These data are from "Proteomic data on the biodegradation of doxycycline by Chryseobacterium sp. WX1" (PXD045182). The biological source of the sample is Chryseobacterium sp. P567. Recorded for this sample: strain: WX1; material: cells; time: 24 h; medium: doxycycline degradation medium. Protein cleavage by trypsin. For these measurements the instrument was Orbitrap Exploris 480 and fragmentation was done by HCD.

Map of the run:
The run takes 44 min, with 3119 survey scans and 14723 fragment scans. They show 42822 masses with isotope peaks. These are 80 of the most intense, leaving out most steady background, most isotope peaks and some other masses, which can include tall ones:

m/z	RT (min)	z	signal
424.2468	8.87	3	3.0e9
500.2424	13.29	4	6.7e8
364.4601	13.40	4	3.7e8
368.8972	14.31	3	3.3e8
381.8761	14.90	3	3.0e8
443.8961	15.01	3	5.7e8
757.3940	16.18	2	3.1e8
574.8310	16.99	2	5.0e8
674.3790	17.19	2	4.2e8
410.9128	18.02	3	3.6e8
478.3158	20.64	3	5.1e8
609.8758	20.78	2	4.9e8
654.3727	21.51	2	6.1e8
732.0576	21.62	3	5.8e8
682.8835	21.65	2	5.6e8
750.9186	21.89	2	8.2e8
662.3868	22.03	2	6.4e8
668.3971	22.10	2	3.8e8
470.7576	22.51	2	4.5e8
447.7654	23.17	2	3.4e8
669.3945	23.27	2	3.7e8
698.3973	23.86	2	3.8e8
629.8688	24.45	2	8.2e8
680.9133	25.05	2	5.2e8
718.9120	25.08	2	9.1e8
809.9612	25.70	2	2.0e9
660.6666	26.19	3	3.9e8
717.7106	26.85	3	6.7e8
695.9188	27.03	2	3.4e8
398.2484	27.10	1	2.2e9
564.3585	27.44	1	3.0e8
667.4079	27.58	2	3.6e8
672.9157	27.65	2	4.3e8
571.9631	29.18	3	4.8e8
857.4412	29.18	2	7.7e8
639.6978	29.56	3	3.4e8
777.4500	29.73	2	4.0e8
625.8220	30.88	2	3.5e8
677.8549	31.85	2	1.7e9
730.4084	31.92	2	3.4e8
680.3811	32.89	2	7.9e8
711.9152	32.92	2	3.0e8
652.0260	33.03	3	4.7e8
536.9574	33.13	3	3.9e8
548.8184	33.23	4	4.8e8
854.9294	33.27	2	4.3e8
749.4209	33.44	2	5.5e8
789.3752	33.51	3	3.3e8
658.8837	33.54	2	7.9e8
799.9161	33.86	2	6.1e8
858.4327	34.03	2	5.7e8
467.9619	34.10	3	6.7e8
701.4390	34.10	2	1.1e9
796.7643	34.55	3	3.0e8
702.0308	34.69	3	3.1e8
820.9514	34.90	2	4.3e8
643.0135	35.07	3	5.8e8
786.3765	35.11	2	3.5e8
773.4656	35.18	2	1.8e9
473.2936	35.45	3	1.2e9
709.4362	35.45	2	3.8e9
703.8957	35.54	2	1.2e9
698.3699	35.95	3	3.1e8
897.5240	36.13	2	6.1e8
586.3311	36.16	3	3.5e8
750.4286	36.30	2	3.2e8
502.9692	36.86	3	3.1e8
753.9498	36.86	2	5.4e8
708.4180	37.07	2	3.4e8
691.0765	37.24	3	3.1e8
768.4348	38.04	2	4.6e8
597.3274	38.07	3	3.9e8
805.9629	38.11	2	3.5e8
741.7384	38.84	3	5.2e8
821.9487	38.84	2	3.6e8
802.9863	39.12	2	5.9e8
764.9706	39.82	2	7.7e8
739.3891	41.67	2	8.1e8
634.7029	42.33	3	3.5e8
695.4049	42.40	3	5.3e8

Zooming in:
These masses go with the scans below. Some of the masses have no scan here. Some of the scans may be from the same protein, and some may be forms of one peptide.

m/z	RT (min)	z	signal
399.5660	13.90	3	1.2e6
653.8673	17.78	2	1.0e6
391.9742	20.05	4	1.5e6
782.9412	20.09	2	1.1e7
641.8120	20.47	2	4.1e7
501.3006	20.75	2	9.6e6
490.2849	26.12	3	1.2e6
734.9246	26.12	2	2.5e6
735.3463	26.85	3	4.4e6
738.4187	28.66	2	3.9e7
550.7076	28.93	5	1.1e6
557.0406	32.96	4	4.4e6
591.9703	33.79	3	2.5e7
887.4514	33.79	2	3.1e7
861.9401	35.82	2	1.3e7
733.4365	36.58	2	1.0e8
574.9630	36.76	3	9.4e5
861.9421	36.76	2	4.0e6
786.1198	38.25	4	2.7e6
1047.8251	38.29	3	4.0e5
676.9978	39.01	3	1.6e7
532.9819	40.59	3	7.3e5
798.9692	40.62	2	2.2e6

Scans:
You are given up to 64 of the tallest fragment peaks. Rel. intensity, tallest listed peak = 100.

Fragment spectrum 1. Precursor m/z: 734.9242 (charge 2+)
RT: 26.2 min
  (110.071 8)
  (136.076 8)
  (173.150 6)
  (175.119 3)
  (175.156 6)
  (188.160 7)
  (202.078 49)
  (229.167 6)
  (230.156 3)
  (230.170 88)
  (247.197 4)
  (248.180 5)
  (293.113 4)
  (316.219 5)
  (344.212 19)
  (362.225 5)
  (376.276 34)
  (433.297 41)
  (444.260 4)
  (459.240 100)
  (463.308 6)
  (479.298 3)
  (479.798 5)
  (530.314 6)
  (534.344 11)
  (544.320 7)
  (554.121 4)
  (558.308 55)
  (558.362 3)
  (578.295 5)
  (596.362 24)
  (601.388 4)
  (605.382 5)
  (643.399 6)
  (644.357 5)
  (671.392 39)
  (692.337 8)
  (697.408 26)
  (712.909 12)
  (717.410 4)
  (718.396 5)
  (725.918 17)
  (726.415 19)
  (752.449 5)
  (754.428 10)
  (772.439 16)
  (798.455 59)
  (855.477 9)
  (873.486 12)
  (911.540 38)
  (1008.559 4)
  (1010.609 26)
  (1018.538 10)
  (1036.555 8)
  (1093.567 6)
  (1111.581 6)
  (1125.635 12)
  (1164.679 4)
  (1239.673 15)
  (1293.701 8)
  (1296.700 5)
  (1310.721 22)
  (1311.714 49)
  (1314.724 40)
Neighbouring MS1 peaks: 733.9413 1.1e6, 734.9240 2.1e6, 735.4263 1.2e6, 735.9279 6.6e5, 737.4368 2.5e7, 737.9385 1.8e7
Matches:
- [+229.1629]-NDVITTYGK[+229.1629], firm, 99%
From: Agmatine deiminase family protein (EU348_07405, A0A411DL06, Chryseobacterium indologenes)
Peak annotations:
376.28 y1
433.30 y2
596.36 y3
697.41 y4
798.46 y5
911.54 y6
1010.61 y7
1125.64 y8
344.21 b1
459.24 b2
558.31 b3
671.39 b4
772.44 b5
873.49 b6
1036.56 b7
1093.57 b8
754.43 b5-H2O
855.48 b6-H2O
1018.54 b7-H2O
316.22 a1
530.31 a3
643.40 a4
1008.56 a7
725.92 prec-H2O++
726.42 prec-NH3++
136.08 imm Y
230.17 intact tag

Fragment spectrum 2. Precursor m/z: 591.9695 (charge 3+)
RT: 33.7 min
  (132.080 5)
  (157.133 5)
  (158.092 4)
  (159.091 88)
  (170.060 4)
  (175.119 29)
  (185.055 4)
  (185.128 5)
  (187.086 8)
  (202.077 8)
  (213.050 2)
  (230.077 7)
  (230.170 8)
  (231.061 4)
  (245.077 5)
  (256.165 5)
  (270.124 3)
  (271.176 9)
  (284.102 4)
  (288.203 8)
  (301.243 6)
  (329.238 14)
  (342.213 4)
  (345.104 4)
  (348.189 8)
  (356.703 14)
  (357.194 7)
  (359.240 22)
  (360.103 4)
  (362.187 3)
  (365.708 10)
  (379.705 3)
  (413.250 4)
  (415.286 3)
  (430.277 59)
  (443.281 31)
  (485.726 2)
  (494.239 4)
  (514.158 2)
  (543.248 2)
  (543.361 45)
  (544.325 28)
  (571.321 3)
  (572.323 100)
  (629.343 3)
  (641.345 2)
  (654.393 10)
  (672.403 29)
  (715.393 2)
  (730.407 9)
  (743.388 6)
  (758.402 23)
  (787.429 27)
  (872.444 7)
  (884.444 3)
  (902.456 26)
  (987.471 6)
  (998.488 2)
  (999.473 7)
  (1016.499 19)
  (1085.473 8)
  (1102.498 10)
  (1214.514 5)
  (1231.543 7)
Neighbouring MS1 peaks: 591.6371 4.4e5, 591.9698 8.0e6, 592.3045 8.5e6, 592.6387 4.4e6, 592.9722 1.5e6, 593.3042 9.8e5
Matches:
- [+229.1629]-VNEWNDDELAAIR, firm, 99%
From: Small ribosomal subunit protein uS13 (rpsM, A0A0N0IVD8, Chryseobacterium indologenes)
Peak annotations:
175.12 y1
288.20 y2
359.24 y3
430.28 y4
543.36 y5
672.40 y6
787.43 y7
902.46 y8
1016.50 y9
329.24 b1
443.28 b2
572.32 b3
758.40 b4
872.44 b5
987.47 b6
1102.50 b7
1231.54 b8
158.09 y1-NH3
271.18 y2-NH3
342.21 y3-NH3
413.25 y4-NH3
654.39 y6-H2O
884.44 y8-H2O
998.49 y9-H2O
999.47 y9-NH3
1085.47 b7-NH3
1214.51 b8-NH3
301.24 a1
415.29 a2
544.33 a3
730.41 a4
157.13 int. LA-CO
185.13 int. LA
230.08 int. ND
231.06 int. DD
245.08 int. DE
256.17 int. LAA
345.10 int. NDD
360.10 int. DDE
159.09 imm W
230.17 intact tag

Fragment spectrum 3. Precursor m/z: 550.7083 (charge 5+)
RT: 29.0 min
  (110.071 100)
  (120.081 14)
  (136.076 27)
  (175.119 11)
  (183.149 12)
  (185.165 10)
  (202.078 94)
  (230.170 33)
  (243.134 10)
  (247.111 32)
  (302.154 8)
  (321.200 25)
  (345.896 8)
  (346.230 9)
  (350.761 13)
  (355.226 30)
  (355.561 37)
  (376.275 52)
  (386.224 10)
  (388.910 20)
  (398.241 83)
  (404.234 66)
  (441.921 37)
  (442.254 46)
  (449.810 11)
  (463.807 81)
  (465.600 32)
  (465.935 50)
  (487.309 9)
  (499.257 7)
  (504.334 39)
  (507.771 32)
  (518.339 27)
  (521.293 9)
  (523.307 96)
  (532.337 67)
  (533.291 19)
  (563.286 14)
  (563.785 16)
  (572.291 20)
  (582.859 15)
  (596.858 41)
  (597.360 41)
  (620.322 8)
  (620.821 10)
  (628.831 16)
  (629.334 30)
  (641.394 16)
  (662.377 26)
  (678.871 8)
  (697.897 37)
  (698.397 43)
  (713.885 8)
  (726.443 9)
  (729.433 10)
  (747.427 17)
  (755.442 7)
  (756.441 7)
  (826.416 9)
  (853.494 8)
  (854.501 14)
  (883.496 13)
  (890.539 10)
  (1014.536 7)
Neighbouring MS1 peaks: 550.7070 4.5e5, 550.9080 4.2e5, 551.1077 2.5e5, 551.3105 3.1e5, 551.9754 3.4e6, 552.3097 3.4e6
Matches:
- [+229.1629]-IK[+229.1629]PEHEMAVIEMGANHQK[+229.1629], firm, 99%
From: UDP-N-acetylmuramoyl-tripeptide--D-alanyl-D-alanine ligase (murF, A0A1N7Q9R4, Chryseobacterium gambrini)
Peak annotations:
376.28 y1
504.33 y2
641.39 y3
321.20 y3++
755.44 y4
883.50 y6
442.25 y6++
1014.54 y7
507.77 y7++
572.29 y8++
628.83 y9++
713.89 y11++
350.76 b2++
463.81 b4++
532.34 b5++
355.23 b5+++
596.86 b6++
398.24 b6+++
662.38 b7++
441.92 b7+++
697.90 b8++
465.60 b8+++
747.43 b9++
487.31 y2-NH3
499.26 y7-NH3++
563.29 y8-H2O++
563.79 y8-NH3++
620.32 y9-NH3++
243.13 int. IE
302.15 int. MAV
110.07 imm H
230.17 intact tag
355.56 b5+++ 13C
465.94 b8+++ 13C
597.36 b6++ 13C
620.82 y9-NH3++ 13C
698.40 b8++ 13C

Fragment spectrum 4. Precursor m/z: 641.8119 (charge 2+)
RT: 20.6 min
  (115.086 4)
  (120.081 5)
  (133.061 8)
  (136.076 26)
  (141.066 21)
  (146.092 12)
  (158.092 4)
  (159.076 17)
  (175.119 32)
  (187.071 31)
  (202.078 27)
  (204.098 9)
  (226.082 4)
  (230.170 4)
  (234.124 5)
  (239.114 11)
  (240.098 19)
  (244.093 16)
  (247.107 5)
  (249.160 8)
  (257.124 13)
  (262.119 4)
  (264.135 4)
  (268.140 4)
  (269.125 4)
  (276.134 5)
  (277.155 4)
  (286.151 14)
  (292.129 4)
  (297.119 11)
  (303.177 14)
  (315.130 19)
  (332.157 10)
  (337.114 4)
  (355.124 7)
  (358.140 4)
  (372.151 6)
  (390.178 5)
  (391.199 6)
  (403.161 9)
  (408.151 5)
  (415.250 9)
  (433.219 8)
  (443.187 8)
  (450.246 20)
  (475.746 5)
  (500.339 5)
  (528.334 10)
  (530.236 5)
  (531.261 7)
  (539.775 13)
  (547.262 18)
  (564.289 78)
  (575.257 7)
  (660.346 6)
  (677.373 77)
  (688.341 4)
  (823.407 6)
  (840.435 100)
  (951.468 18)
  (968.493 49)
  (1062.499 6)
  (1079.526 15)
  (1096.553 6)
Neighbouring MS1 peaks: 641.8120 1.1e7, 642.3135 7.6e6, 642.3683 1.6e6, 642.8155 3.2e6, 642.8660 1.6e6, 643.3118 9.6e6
Matches:
- ADQQYINFQR, firm, 99%
From: LemA family protein (EU348_13980, A0A411DPE2, Chryseobacterium indologenes)
Peak annotations:
175.12 y1
303.18 y2
450.25 y3
564.29 y4
677.37 y5
840.44 y6
968.49 y7
1096.55 y8
187.07 b2
315.13 b3
443.19 b4
158.09 y1-NH3
286.15 y2-NH3
433.22 y3-NH3
547.26 y4-NH3
660.35 y5-NH3
823.41 y6-NH3
951.47 y7-NH3
1079.53 y8-NH3
297.12 b3-H2O
159.08 a2
234.12 int. NF-CO
244.09 int. DQ
249.16 int. YI-CO
257.12 int. QQ
262.12 int. NF
264.14 int. QY-CO
276.13 int. FQ
277.16 int. YI
292.13 int. QY
372.15 int. DQQ
390.18 int. NFQ
391.20 int. YIN
120.08 imm F
136.08 imm Y

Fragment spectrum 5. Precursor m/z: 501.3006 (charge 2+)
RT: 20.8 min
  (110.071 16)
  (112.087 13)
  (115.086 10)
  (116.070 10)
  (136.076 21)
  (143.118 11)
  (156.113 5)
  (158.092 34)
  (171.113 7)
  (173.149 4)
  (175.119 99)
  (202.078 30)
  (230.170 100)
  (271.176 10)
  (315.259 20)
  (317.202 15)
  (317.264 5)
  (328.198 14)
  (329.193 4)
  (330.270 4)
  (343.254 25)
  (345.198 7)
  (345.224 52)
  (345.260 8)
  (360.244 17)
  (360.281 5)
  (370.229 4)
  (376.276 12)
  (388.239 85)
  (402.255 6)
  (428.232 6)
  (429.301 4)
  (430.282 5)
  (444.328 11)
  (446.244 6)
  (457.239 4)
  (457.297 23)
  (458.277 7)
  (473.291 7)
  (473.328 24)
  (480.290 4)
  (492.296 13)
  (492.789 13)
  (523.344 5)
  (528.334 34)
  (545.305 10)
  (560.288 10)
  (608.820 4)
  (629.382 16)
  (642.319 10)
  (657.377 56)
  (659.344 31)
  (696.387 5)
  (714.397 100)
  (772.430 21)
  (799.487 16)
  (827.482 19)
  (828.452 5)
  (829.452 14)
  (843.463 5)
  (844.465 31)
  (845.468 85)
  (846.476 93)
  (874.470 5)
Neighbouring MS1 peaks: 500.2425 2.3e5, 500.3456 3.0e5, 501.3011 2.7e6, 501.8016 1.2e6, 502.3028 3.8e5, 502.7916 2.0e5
Matches:
- [+229.1629]-LNAEGLR, firm, 98%
From: Magnesium-transporting ATPase, P-type 1 (mgtA, A0AAD0Z0D1, Chryseobacterium indologenes)
Peak annotations:
175.12 y1
345.22 y3
545.31 y5
659.34 y6
343.25 b1
457.30 b2
528.33 b3
657.38 b4
714.40 b5
827.48 b6
158.09 y1-NH3
271.18 y2-NH3
328.20 y3-NH3
457.24 y4-NH3
642.32 y6-NH3
696.39 b5-H2O
315.26 a1
429.30 a2
629.38 a4
799.49 a6
492.30 prec-H2O++
492.79 prec-NH3++
143.12 int. GL-CO
171.11 int. GL
112.09 imm R-NH3
230.17 intact tag

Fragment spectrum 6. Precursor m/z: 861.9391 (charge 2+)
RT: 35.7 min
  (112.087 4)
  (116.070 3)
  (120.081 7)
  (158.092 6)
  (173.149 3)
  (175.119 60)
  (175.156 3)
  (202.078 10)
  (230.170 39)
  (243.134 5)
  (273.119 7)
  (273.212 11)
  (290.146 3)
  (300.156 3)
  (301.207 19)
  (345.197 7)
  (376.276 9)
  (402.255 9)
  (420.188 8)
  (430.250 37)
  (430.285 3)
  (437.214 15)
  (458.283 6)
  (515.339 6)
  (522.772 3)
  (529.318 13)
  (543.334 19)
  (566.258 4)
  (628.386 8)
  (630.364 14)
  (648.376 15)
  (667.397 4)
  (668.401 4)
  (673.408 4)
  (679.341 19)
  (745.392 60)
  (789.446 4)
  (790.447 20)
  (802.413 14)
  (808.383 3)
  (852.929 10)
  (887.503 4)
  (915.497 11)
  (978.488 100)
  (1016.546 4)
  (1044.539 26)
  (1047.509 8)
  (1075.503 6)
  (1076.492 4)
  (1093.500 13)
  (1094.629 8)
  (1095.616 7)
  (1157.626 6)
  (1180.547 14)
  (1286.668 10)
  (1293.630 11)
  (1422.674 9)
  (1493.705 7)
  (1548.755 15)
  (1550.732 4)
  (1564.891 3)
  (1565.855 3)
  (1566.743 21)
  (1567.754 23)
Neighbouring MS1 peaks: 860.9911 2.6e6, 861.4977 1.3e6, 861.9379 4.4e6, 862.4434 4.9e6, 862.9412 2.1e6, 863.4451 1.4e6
Matches:
- [+229.1629]-AELSN[+0.9840]GLELEFDR, firm, 99%
From: Putative beta-lactamase-inhibitor-like PepSY-like domain-containing protein (EG352_13510, A0AAD0YWS9, Chryseobacterium indologenes)
Peak annotations:
175.12 y1
290.15 y2
437.21 y3
566.26 y4
679.34 y5
808.38 y6
978.49 y8
1180.55 y10
1293.63 y11
1422.67 y12
301.21 b1
430.25 b2
543.33 b3
630.36 b4
745.39 b5
802.41 b6
915.50 b7
1044.54 b8
1157.63 b9
1286.67 b10
1548.76 b12
158.09 y1-NH3
273.12 y2-NH3
420.19 y3-NH3
1075.50 y9-H2O
1076.49 y9-NH3
273.21 a1
402.26 a2
515.34 a3
887.50 a7
1016.55 a8
852.93 prec-H2O++
243.13 int. EL
300.16 int. GLE
112.09 imm R-NH3
120.08 imm F
230.17 intact tag

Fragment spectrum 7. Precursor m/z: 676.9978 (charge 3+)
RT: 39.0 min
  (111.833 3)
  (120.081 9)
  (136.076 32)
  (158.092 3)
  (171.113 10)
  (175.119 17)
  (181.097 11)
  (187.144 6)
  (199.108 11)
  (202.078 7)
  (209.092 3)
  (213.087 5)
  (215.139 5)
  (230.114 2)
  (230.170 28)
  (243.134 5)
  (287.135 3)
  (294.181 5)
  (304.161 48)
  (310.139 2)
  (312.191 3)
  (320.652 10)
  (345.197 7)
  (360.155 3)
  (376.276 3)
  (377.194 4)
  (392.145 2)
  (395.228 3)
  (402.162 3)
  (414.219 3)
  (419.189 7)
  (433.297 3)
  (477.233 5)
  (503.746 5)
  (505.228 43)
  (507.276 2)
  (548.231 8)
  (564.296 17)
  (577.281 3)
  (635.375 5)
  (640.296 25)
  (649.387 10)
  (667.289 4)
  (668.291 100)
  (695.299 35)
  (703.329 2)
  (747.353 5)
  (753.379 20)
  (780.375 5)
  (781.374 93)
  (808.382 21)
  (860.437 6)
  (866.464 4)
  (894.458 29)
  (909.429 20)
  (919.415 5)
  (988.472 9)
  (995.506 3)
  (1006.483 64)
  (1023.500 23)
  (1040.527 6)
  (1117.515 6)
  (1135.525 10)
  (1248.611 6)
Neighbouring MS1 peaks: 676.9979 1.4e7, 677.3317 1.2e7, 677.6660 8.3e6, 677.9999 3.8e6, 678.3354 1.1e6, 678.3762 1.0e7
Matches:
- [+229.1629]-DC[+57.0215]YIIEPTIFEDER, firm, 99%
From: dTDP-4-dehydrorhamnose 3,5-epimerase (rfbC, A0AAD0YSL5, Chryseobacterium indologenes)
Peak annotations:
175.12 y1
304.16 y2
419.19 y3
548.23 y4
695.30 y5
808.38 y6
909.43 y7
1006.48 y8
503.75 y8++
1135.53 y9
1248.61 y10
345.20 b1
505.23 b2
668.29 b3
781.37 b4
894.46 b5
1023.50 b6
158.09 y1-NH3
287.14 y2-NH3
402.16 y3-NH3
988.47 y8-H2O
1117.52 y9-H2O
477.23 a2
640.30 a3
753.38 a4
866.46 a5
995.51 a6
171.11 int. PT-CO
181.10 int. PT-H2O
187.14 int. TI-CO
199.11 int. PT
215.14 int. TI
243.13 int. IE
294.18 int. PTI-H2O
312.19 int. PTI
392.15 int. FED
703.33 int. PTIFED
120.08 imm F
136.08 imm Y
230.17 intact tag

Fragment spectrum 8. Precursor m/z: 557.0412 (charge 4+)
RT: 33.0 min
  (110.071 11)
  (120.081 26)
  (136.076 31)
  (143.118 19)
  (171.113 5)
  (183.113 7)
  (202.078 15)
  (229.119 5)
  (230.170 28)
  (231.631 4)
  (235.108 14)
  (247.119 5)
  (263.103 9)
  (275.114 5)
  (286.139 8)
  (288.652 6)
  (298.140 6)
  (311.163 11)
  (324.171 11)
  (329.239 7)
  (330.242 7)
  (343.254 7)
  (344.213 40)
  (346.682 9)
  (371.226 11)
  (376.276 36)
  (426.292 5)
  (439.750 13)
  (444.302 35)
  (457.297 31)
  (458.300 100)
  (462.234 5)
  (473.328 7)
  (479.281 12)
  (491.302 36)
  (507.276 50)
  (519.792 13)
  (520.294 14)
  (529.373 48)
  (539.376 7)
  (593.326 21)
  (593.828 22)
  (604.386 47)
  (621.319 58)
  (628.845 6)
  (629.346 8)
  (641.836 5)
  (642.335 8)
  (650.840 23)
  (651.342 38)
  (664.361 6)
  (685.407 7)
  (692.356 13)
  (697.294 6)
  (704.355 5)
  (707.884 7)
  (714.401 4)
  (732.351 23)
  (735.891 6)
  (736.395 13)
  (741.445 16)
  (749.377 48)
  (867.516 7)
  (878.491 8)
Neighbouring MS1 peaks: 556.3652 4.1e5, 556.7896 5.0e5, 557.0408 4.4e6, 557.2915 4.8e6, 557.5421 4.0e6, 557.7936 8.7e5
Matches:
- [+229.1629]-NYNAGIDFVM[+15.9949]NHLDK[+229.1629], firm, 98%
From: a variant or close relative of Proline dehydrogenase (EU348_02660, A0A411DIB4, Chryseobacterium indologenes)
Peak annotations:
376.28 y1
491.30 y2
604.39 y3
741.45 y4
371.23 y4++
344.21 b1
507.28 b2
621.32 b3
692.36 b4
749.38 b5
732.35 b5-NH3
479.28 a2
593.33 a3
664.36 a4
143.12 int. GI-CO
171.11 int. GI
229.12 int. ID
235.11 int. DF-CO
263.10 int. DF
286.14 int. GID
110.07 imm H
120.08 imm F
136.08 imm Y
230.17 intact tag

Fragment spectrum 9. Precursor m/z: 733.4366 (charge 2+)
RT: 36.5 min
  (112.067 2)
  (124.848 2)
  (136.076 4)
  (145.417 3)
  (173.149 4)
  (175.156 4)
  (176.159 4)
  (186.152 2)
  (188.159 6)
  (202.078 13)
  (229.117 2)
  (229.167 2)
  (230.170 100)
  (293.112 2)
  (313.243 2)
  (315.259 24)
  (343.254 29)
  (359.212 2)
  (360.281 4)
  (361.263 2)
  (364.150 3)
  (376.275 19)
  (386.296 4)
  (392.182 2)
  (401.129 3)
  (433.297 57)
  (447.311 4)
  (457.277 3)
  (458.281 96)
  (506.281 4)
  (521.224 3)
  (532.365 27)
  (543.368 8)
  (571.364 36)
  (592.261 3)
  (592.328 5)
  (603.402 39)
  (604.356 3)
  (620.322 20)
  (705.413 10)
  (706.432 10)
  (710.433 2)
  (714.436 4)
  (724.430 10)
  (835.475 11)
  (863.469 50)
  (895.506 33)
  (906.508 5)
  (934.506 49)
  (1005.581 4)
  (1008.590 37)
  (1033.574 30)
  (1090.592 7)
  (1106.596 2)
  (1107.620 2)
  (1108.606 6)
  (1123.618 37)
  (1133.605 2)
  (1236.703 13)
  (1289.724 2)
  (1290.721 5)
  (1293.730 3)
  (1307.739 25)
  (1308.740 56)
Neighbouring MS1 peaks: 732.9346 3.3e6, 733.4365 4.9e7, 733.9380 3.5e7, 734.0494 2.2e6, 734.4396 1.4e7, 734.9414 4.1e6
Matches:
- [+229.1629]-IDLYEAVGK[+229.1629], tentative, 60%
- [+229.1629]-IDIYEAVGK[+229.1629], speculative, 35%
From: Proline dehydrogenase (EU348_02660, A0A411DIB4, Chryseobacterium indologenes)
Peak annotations for the leading candidate:
376.28 y1
433.30 y2
532.37 y3
603.40 y4
895.51 y6
1008.59 y7
1123.62 y8
343.25 b1
458.28 b2
571.36 b3
863.47 b5
934.51 b6
1033.57 b7
1090.59 b8
714.44 y5-H2O
1106.60 y8-NH3
315.26 a1
543.37 a3
835.48 a5
906.51 a6
1005.58 a7
724.43 prec-H2O++
229.12 int. DL
293.11 int. YE
364.15 int. YEA
392.18 int. DLY
521.22 int. DLYE
136.08 imm Y
230.17 intact tag

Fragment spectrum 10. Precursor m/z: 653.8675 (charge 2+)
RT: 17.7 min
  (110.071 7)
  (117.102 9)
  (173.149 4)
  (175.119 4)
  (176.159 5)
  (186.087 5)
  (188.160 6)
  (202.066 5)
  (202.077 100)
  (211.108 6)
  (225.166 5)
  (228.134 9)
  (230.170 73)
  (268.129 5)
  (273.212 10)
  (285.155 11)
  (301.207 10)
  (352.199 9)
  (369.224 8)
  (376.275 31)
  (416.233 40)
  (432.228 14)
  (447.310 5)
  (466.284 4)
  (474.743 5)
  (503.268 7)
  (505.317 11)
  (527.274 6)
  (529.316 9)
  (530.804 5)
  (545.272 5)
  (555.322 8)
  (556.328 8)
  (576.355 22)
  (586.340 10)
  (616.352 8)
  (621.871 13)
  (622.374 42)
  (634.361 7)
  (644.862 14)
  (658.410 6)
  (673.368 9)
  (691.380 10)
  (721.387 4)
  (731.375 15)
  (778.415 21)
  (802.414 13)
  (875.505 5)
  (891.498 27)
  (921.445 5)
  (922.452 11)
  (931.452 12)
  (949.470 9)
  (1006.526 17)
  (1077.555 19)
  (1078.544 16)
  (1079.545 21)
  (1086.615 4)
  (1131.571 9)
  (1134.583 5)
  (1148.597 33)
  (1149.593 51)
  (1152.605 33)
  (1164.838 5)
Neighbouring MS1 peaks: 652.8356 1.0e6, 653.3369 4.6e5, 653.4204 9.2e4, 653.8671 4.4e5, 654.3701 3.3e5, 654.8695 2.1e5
Matches:
- [+229.1629]-ADIGSEEK[+229.1629], firm, 99%
From: DUF3828 domain-containing protein (EU348_08765, A0A411DLK9, Chryseobacterium indologenes)
Peak annotations:
376.28 y1
505.32 y2
634.36 y3
721.39 y4
778.42 y5
891.50 y6
1006.53 y7
301.21 b1
416.23 b2
529.32 b3
586.34 b4
673.37 b5
802.41 b6
931.45 b7
616.35 y3-H2O
352.20 y4-H2O++
273.21 a1
644.86 prec-H2O++
230.17 intact tag

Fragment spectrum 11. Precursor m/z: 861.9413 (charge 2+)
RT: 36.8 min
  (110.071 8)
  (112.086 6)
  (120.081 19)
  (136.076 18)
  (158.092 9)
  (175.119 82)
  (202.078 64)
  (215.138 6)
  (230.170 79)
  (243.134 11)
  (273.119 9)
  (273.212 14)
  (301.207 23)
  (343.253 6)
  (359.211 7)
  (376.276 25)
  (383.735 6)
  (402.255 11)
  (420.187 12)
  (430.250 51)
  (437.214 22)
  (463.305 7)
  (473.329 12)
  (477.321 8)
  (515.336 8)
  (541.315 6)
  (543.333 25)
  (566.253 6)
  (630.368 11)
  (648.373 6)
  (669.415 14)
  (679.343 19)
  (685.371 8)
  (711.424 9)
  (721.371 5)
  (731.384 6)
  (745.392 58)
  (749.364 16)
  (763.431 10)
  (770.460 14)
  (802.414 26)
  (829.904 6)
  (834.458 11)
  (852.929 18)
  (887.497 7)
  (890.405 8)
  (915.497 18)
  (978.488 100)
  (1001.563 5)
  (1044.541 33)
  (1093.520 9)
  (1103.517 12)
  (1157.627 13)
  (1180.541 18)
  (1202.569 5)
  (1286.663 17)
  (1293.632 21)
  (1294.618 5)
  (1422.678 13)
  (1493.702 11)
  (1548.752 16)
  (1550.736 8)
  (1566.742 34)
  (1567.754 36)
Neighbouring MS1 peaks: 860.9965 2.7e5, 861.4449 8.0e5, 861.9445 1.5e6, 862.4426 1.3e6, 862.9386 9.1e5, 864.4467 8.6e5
The same precursor as scan 6. The peaks in common include scan 6's y1, y3, y4, y5, y8, y10, y11 and y12.
Matches:
- [+229.1629]-AELSN[+0.9840]GLELEFDR, firm, 99%
From: Putative beta-lactamase-inhibitor-like PepSY-like domain-containing protein (EG352_13510, A0AAD0YWS9, Chryseobacterium indologenes)
Peak annotations:
175.12 y1
437.21 y3
566.25 y4
679.34 y5
978.49 y8
1093.52 y9
1180.54 y10
1293.63 y11
1422.68 y12
301.21 b1
430.25 b2
543.33 b3
630.37 b4
745.39 b5
802.41 b6
915.50 b7
1044.54 b8
1157.63 b9
1286.66 b10
1548.75 b12
158.09 y1-NH3
273.12 y2-NH3
420.19 y3-NH3
273.21 a1
402.26 a2
515.34 a3
887.50 a7
852.93 prec-H2O++
215.14 int. EL-CO
243.13 int. EL
112.09 imm R-NH3
120.08 imm F
230.17 intact tag

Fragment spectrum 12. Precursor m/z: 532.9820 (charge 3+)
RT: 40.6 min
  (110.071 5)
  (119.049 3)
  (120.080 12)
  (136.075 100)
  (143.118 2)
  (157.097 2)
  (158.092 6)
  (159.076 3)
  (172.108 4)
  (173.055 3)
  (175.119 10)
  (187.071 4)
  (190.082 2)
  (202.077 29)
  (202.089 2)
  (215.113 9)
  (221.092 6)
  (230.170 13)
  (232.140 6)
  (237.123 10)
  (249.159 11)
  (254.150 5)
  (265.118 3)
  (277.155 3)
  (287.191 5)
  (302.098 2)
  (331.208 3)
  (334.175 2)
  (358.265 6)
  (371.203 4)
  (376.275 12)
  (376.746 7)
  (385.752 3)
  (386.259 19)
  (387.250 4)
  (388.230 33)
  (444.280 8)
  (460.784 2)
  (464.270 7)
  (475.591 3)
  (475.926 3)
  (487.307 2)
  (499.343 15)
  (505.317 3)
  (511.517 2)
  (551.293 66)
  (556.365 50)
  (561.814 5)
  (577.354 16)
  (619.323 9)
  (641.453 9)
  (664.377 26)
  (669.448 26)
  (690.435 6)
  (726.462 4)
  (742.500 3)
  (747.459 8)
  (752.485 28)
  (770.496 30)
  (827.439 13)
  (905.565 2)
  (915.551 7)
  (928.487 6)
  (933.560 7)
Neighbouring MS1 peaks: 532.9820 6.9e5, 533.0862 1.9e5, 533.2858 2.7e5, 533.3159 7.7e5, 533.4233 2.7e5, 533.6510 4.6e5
Matches:
- [+229.1629]-GVIGLTYIYGVGR, firm, 99%
From: Small ribosomal subunit protein uS13 (rpsM, A0A0N0IVD8, Chryseobacterium indologenes)
Peak annotations:
175.12 y1
232.14 y2
331.21 y3
388.23 y4
551.29 y5
664.38 y6
827.44 y7
928.49 y8
287.19 b1
386.26 b2
499.34 b3
556.37 b4
669.45 b5
770.50 b6
933.56 b7
158.09 y1-NH3
215.11 y2-NH3
371.20 y4-NH3
752.49 b6-H2O
915.55 b7-H2O
358.27 a2
641.45 a5
742.50 a6
905.57 a7
157.10 int. GV
221.09 int. YG
237.12 int. TY-CO
249.16 int. YI-CO
265.12 int. TY
277.16 int. YI
334.18 int. IYG
136.08 imm Y
230.17 intact tag

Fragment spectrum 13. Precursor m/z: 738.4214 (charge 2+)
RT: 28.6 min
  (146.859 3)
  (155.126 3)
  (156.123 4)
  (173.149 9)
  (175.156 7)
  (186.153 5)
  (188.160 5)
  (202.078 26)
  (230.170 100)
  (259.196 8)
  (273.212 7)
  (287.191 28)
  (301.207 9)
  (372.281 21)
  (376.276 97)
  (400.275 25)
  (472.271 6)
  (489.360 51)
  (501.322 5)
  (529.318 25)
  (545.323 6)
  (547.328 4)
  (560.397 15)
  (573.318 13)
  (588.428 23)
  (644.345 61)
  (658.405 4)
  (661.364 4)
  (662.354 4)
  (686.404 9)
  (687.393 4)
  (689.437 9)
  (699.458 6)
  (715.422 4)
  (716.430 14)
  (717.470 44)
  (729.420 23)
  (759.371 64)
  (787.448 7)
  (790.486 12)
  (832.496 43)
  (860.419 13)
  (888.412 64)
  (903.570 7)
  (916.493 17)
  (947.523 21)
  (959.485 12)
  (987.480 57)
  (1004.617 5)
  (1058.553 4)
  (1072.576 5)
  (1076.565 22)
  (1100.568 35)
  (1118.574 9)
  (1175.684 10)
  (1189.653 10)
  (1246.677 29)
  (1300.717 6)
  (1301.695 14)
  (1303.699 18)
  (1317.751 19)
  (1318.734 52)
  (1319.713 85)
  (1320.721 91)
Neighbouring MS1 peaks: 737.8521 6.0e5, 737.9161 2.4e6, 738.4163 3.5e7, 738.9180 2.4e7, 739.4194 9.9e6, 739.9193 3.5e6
Matches:
- [+229.1629]-GIEDDEVLK[+229.1629], firm, 99%
From: Magnesium-transporting ATPase, P-type 1 (mgtA, A0AAD0Z0D1, Chryseobacterium indologenes)
Peak annotations:
376.28 y1
489.36 y2
588.43 y3
717.47 y4
832.50 y5
947.52 y6
1076.57 y7
1189.65 y8
287.19 b1
400.28 b2
529.32 b3
644.35 b4
759.37 b5
888.41 b6
987.48 b7
1100.57 b8
699.46 y4-H2O
1058.55 y7-H2O
259.20 a1
372.28 a2
501.32 a3
860.42 a6
959.49 a7
1072.58 a8
729.42 prec-H2O++
230.17 intact tag
Probably co-isolated: [+229.1629]-AGNTLTEAIK[+229.1629], 2+, precursor 738.45. Ions: b3 472.27, y3 560.40, b4 573.32, b5 686.40, y4 689.44, b6 787.45, y5 790.49, y6 903.57, b7 916.49, y7 1004.62, y9 1175.68

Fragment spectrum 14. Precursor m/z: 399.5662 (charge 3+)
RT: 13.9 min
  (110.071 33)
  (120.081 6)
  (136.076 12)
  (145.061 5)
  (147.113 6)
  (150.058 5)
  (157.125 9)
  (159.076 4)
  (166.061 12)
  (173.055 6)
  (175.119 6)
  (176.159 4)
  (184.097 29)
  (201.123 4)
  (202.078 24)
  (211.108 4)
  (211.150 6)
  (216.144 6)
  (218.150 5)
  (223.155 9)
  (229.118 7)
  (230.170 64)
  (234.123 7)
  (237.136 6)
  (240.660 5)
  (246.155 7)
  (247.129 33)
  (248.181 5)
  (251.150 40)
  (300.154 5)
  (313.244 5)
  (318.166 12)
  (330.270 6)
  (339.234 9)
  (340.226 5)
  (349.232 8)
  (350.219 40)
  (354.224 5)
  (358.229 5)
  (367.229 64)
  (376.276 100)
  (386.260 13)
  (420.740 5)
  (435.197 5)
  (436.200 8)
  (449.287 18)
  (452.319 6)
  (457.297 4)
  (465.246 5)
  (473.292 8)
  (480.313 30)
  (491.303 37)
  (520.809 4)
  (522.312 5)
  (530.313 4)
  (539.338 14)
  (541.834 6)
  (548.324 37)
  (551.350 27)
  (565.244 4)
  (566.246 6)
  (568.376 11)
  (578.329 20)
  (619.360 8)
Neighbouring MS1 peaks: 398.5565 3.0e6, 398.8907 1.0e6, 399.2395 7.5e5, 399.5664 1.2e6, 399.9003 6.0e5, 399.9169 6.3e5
Matches:
- IHVVEAGDK[+229.1629], firm, 99%
From: Uncharacterized protein (EU348_05815, A0A411DK34, Chryseobacterium indologenes)
Peak annotations:
376.28 y1
491.30 y2
246.16 y2++
548.32 y3
619.36 y4
251.15 b2
350.22 b3
449.29 b4
578.33 b5
473.29 y2-H2O
530.31 y3-H2O
216.14 b4-H2O++
223.16 a2
145.06 int. GD-CO
173.06 int. GD
201.12 int. VE-CO
211.11 int. VE-H2O
229.12 int. VE
237.14 int. HV
300.15 int. VEA
465.25 int. HVVE
110.07 imm H
230.17 intact tag

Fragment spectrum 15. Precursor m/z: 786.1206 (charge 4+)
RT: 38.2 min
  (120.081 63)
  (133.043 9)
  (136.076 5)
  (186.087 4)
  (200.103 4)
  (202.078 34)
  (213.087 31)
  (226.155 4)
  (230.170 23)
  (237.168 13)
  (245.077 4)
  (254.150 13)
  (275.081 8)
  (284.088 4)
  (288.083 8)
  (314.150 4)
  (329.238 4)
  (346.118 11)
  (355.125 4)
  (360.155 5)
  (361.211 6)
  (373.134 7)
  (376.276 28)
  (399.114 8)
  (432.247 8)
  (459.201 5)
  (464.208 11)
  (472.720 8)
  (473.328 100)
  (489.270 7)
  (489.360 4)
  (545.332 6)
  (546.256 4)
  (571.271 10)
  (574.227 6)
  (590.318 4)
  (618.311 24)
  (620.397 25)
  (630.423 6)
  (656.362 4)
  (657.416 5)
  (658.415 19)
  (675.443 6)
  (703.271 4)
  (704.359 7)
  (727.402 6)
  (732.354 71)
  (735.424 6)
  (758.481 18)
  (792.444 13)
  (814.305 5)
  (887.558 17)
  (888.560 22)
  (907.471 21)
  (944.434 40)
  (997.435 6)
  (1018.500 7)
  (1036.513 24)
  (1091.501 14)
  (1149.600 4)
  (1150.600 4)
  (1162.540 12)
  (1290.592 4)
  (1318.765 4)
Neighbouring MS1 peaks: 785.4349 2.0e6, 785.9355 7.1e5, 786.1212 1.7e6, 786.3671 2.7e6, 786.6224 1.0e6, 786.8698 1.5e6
Matches:
- [+229.1629]-MAGENPDFAQEDLC[+57.0215]NAIEN[+0.9840]GDFPK[+229.1629], firm, 99%
From: Catalase (EU348_13065, A0A411DP06, Chryseobacterium indologenes)
Peak annotations:
376.28 y1
473.33 y2
237.17 y2++
620.40 y3
735.42 y4
792.44 y5
907.47 y6
1036.51 y7
1149.60 y8
361.21 b1
432.25 b2
489.27 b3
618.31 b4
732.35 b5
944.43 b7
1091.50 b8
1162.54 b9
1290.59 b10
1018.50 y7-H2O
590.32 a4
704.36 a5
186.09 int. NA
200.10 int. AQ
213.09 int. PD
245.08 int. ED
275.08 int. C[+57.0215]N
288.08 int. N[+0.9840]GD
346.12 int. C[+57.0215]NA
355.13 int. QED-H2O
360.16 int. PDF
373.13 int. QED
459.20 int. LC[+57.0215]NA
120.08 imm F
133.04 imm C(cam)
230.17 intact tag
1150.60 y8 13C

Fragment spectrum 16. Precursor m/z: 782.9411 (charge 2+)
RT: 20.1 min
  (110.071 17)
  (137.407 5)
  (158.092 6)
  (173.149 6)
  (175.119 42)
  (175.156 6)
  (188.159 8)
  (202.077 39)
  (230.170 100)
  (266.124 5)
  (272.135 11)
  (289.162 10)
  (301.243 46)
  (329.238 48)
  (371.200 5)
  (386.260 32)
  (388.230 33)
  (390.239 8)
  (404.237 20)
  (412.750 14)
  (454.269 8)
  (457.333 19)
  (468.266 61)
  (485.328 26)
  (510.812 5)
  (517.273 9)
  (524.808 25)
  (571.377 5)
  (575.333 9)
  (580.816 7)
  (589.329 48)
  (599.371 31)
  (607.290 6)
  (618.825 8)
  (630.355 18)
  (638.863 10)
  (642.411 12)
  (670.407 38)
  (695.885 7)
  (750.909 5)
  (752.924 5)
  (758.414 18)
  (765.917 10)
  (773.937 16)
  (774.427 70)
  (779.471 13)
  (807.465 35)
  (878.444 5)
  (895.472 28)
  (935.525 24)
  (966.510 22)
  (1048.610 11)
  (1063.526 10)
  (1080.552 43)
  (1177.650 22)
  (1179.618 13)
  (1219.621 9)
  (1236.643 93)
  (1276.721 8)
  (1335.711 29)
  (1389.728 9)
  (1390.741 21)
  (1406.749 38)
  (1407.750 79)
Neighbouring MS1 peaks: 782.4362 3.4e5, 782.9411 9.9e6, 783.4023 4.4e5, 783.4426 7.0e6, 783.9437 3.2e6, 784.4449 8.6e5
Matches:
- [+229.1629]-VGVNAHQLEVNR, firm, 99%
From: Catalase (EU348_13065, A0A411DP06, Chryseobacterium indologenes)
Peak annotations:
175.12 y1
289.16 y2
388.23 y3
517.27 y4
630.36 y5
758.41 y6
895.47 y7
966.51 y8
1080.55 y9
1179.62 y10
1236.64 y11
618.83 y11++
329.24 b1
386.26 b2
485.33 b3
599.37 b4
670.41 b5
807.47 b6
404.24 b6++
935.53 b7
468.27 b7++
1048.61 b8
524.81 b8++
1177.65 b9
589.33 b9++
1276.72 b10
638.86 b10++
695.89 b11++
158.09 y1-NH3
272.14 y2-NH3
371.20 y3-NH3
878.44 y7-NH3
1063.53 y9-NH3
1219.62 y11-NH3
580.82 b9-NH3++
301.24 a1
457.33 a3
571.38 a4
642.41 a5
779.47 a6
773.94 prec-H2O++
774.43 prec-NH3++
266.12 int. HQ
110.07 imm H
230.17 intact tag

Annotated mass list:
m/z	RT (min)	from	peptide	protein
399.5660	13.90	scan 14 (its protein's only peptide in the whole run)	IHVVEAGDK[+229.1629]	Uncharacterized protein (A0A411DK34) (rests on one peptide)
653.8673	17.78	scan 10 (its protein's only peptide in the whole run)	[+229.1629]-ADIGSEEK[+229.1629]	DUF3828 domain-containing protein (A0A411DLK9) (rests on one peptide)
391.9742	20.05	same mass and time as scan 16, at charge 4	[+229.1629]-VGVNAHQLEVNR	Catalase (A0A411DP06)
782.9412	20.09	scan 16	[+229.1629]-VGVNAHQLEVNR	Catalase (A0A411DP06)
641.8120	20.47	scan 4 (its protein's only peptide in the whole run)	ADQQYINFQR	LemA family protein (A0A411DPE2) (rests on one peptide)
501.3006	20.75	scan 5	[+229.1629]-LNAEGLR	mgtA
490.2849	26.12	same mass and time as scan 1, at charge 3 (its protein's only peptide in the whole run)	[+229.1629]-NDVITTYGK[+229.1629]	Agmatine deiminase family protein (A0A411DL06) (rests on one peptide)
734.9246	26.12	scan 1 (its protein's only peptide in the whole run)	[+229.1629]-NDVITTYGK[+229.1629]	Agmatine deiminase family protein (A0A411DL06) (rests on one peptide)
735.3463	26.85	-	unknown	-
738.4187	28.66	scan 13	[+229.1629]-GIEDDEVLK[+229.1629]	mgtA
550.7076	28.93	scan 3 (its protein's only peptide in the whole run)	[+229.1629]-IK[+229.1629]PEHEMAVIEMGANHQK[+229.1629]	murF (rests on one peptide)
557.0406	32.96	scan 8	[+229.1629]-NYNAGIDFVM[+15.9949]NHLDK[+229.1629]	a variant or close relative of Proline dehydrogenase (A0A411DIB4)
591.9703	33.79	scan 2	[+229.1629]-VNEWNDDELAAIR	rpsM
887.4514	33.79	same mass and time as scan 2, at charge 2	[+229.1629]-VNEWNDDELAAIR	rpsM
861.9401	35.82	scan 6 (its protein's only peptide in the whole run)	[+229.1629]-AELSN[+0.9840]GLELEFDR	Putative beta-lactamase-inhibitor-like PepSY-like domain-containing protein (A0AAD0YWS9) (rests on one peptide)
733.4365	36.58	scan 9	[+229.1629]-IDLYEAVGK[+229.1629] (I or L uncertain)	Proline dehydrogenase (A0A411DIB4)
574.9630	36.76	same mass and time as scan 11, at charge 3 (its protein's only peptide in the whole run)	[+229.1629]-AELSN[+0.9840]GLELEFDR	Putative beta-lactamase-inhibitor-like PepSY-like domain-containing protein (A0AAD0YWS9) (rests on one peptide)
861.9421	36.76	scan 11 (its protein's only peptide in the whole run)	[+229.1629]-AELSN[+0.9840]GLELEFDR	Putative beta-lactamase-inhibitor-like PepSY-like domain-containing protein (A0AAD0YWS9) (rests on one peptide)
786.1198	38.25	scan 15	[+229.1629]-MAGENPDFAQEDLC[+57.0215]NAIEN[+0.9840]GDFPK[+229.1629]	Catalase (A0A411DP06)
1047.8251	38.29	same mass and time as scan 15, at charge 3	[+229.1629]-MAGENPDFAQEDLC[+57.0215]NAIEN[+0.9840]GDFPK[+229.1629]	Catalase (A0A411DP06)
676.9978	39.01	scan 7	[+229.1629]-DC[+57.0215]YIIEPTIFEDER	rfbC
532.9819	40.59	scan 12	[+229.1629]-GVIGLTYIYGVGR	rpsM
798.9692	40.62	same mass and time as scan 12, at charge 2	[+229.1629]-GVIGLTYIYGVGR	rpsM

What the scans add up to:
- Scans 2 and 12: 2 peptides of Small ribosomal subunit protein uS13 (rpsM, A0A0N0IVD8, Chryseobacterium indologenes). These scans cover residues 15-27 and 45-57 of its 125 residues.
- Scans 5 and 13: 2 peptides of Magnesium-transporting ATPase, P-type 1 (mgtA, A0AAD0Z0D1, Chryseobacterium indologenes). These scans cover residues 373-381 and 495-501 of its 890 residues.
- Scans 8 and 9: 2 peptides of Proline dehydrogenase (EU348_02660, A0A411DIB4, Chryseobacterium indologenes) or of its close relatives.
- Scans 15 and 16: 2 peptides of Catalase (EU348_13065, A0A411DP06, Chryseobacterium indologenes). These scans cover residues 232-255 and 345-356 of its 495 residues.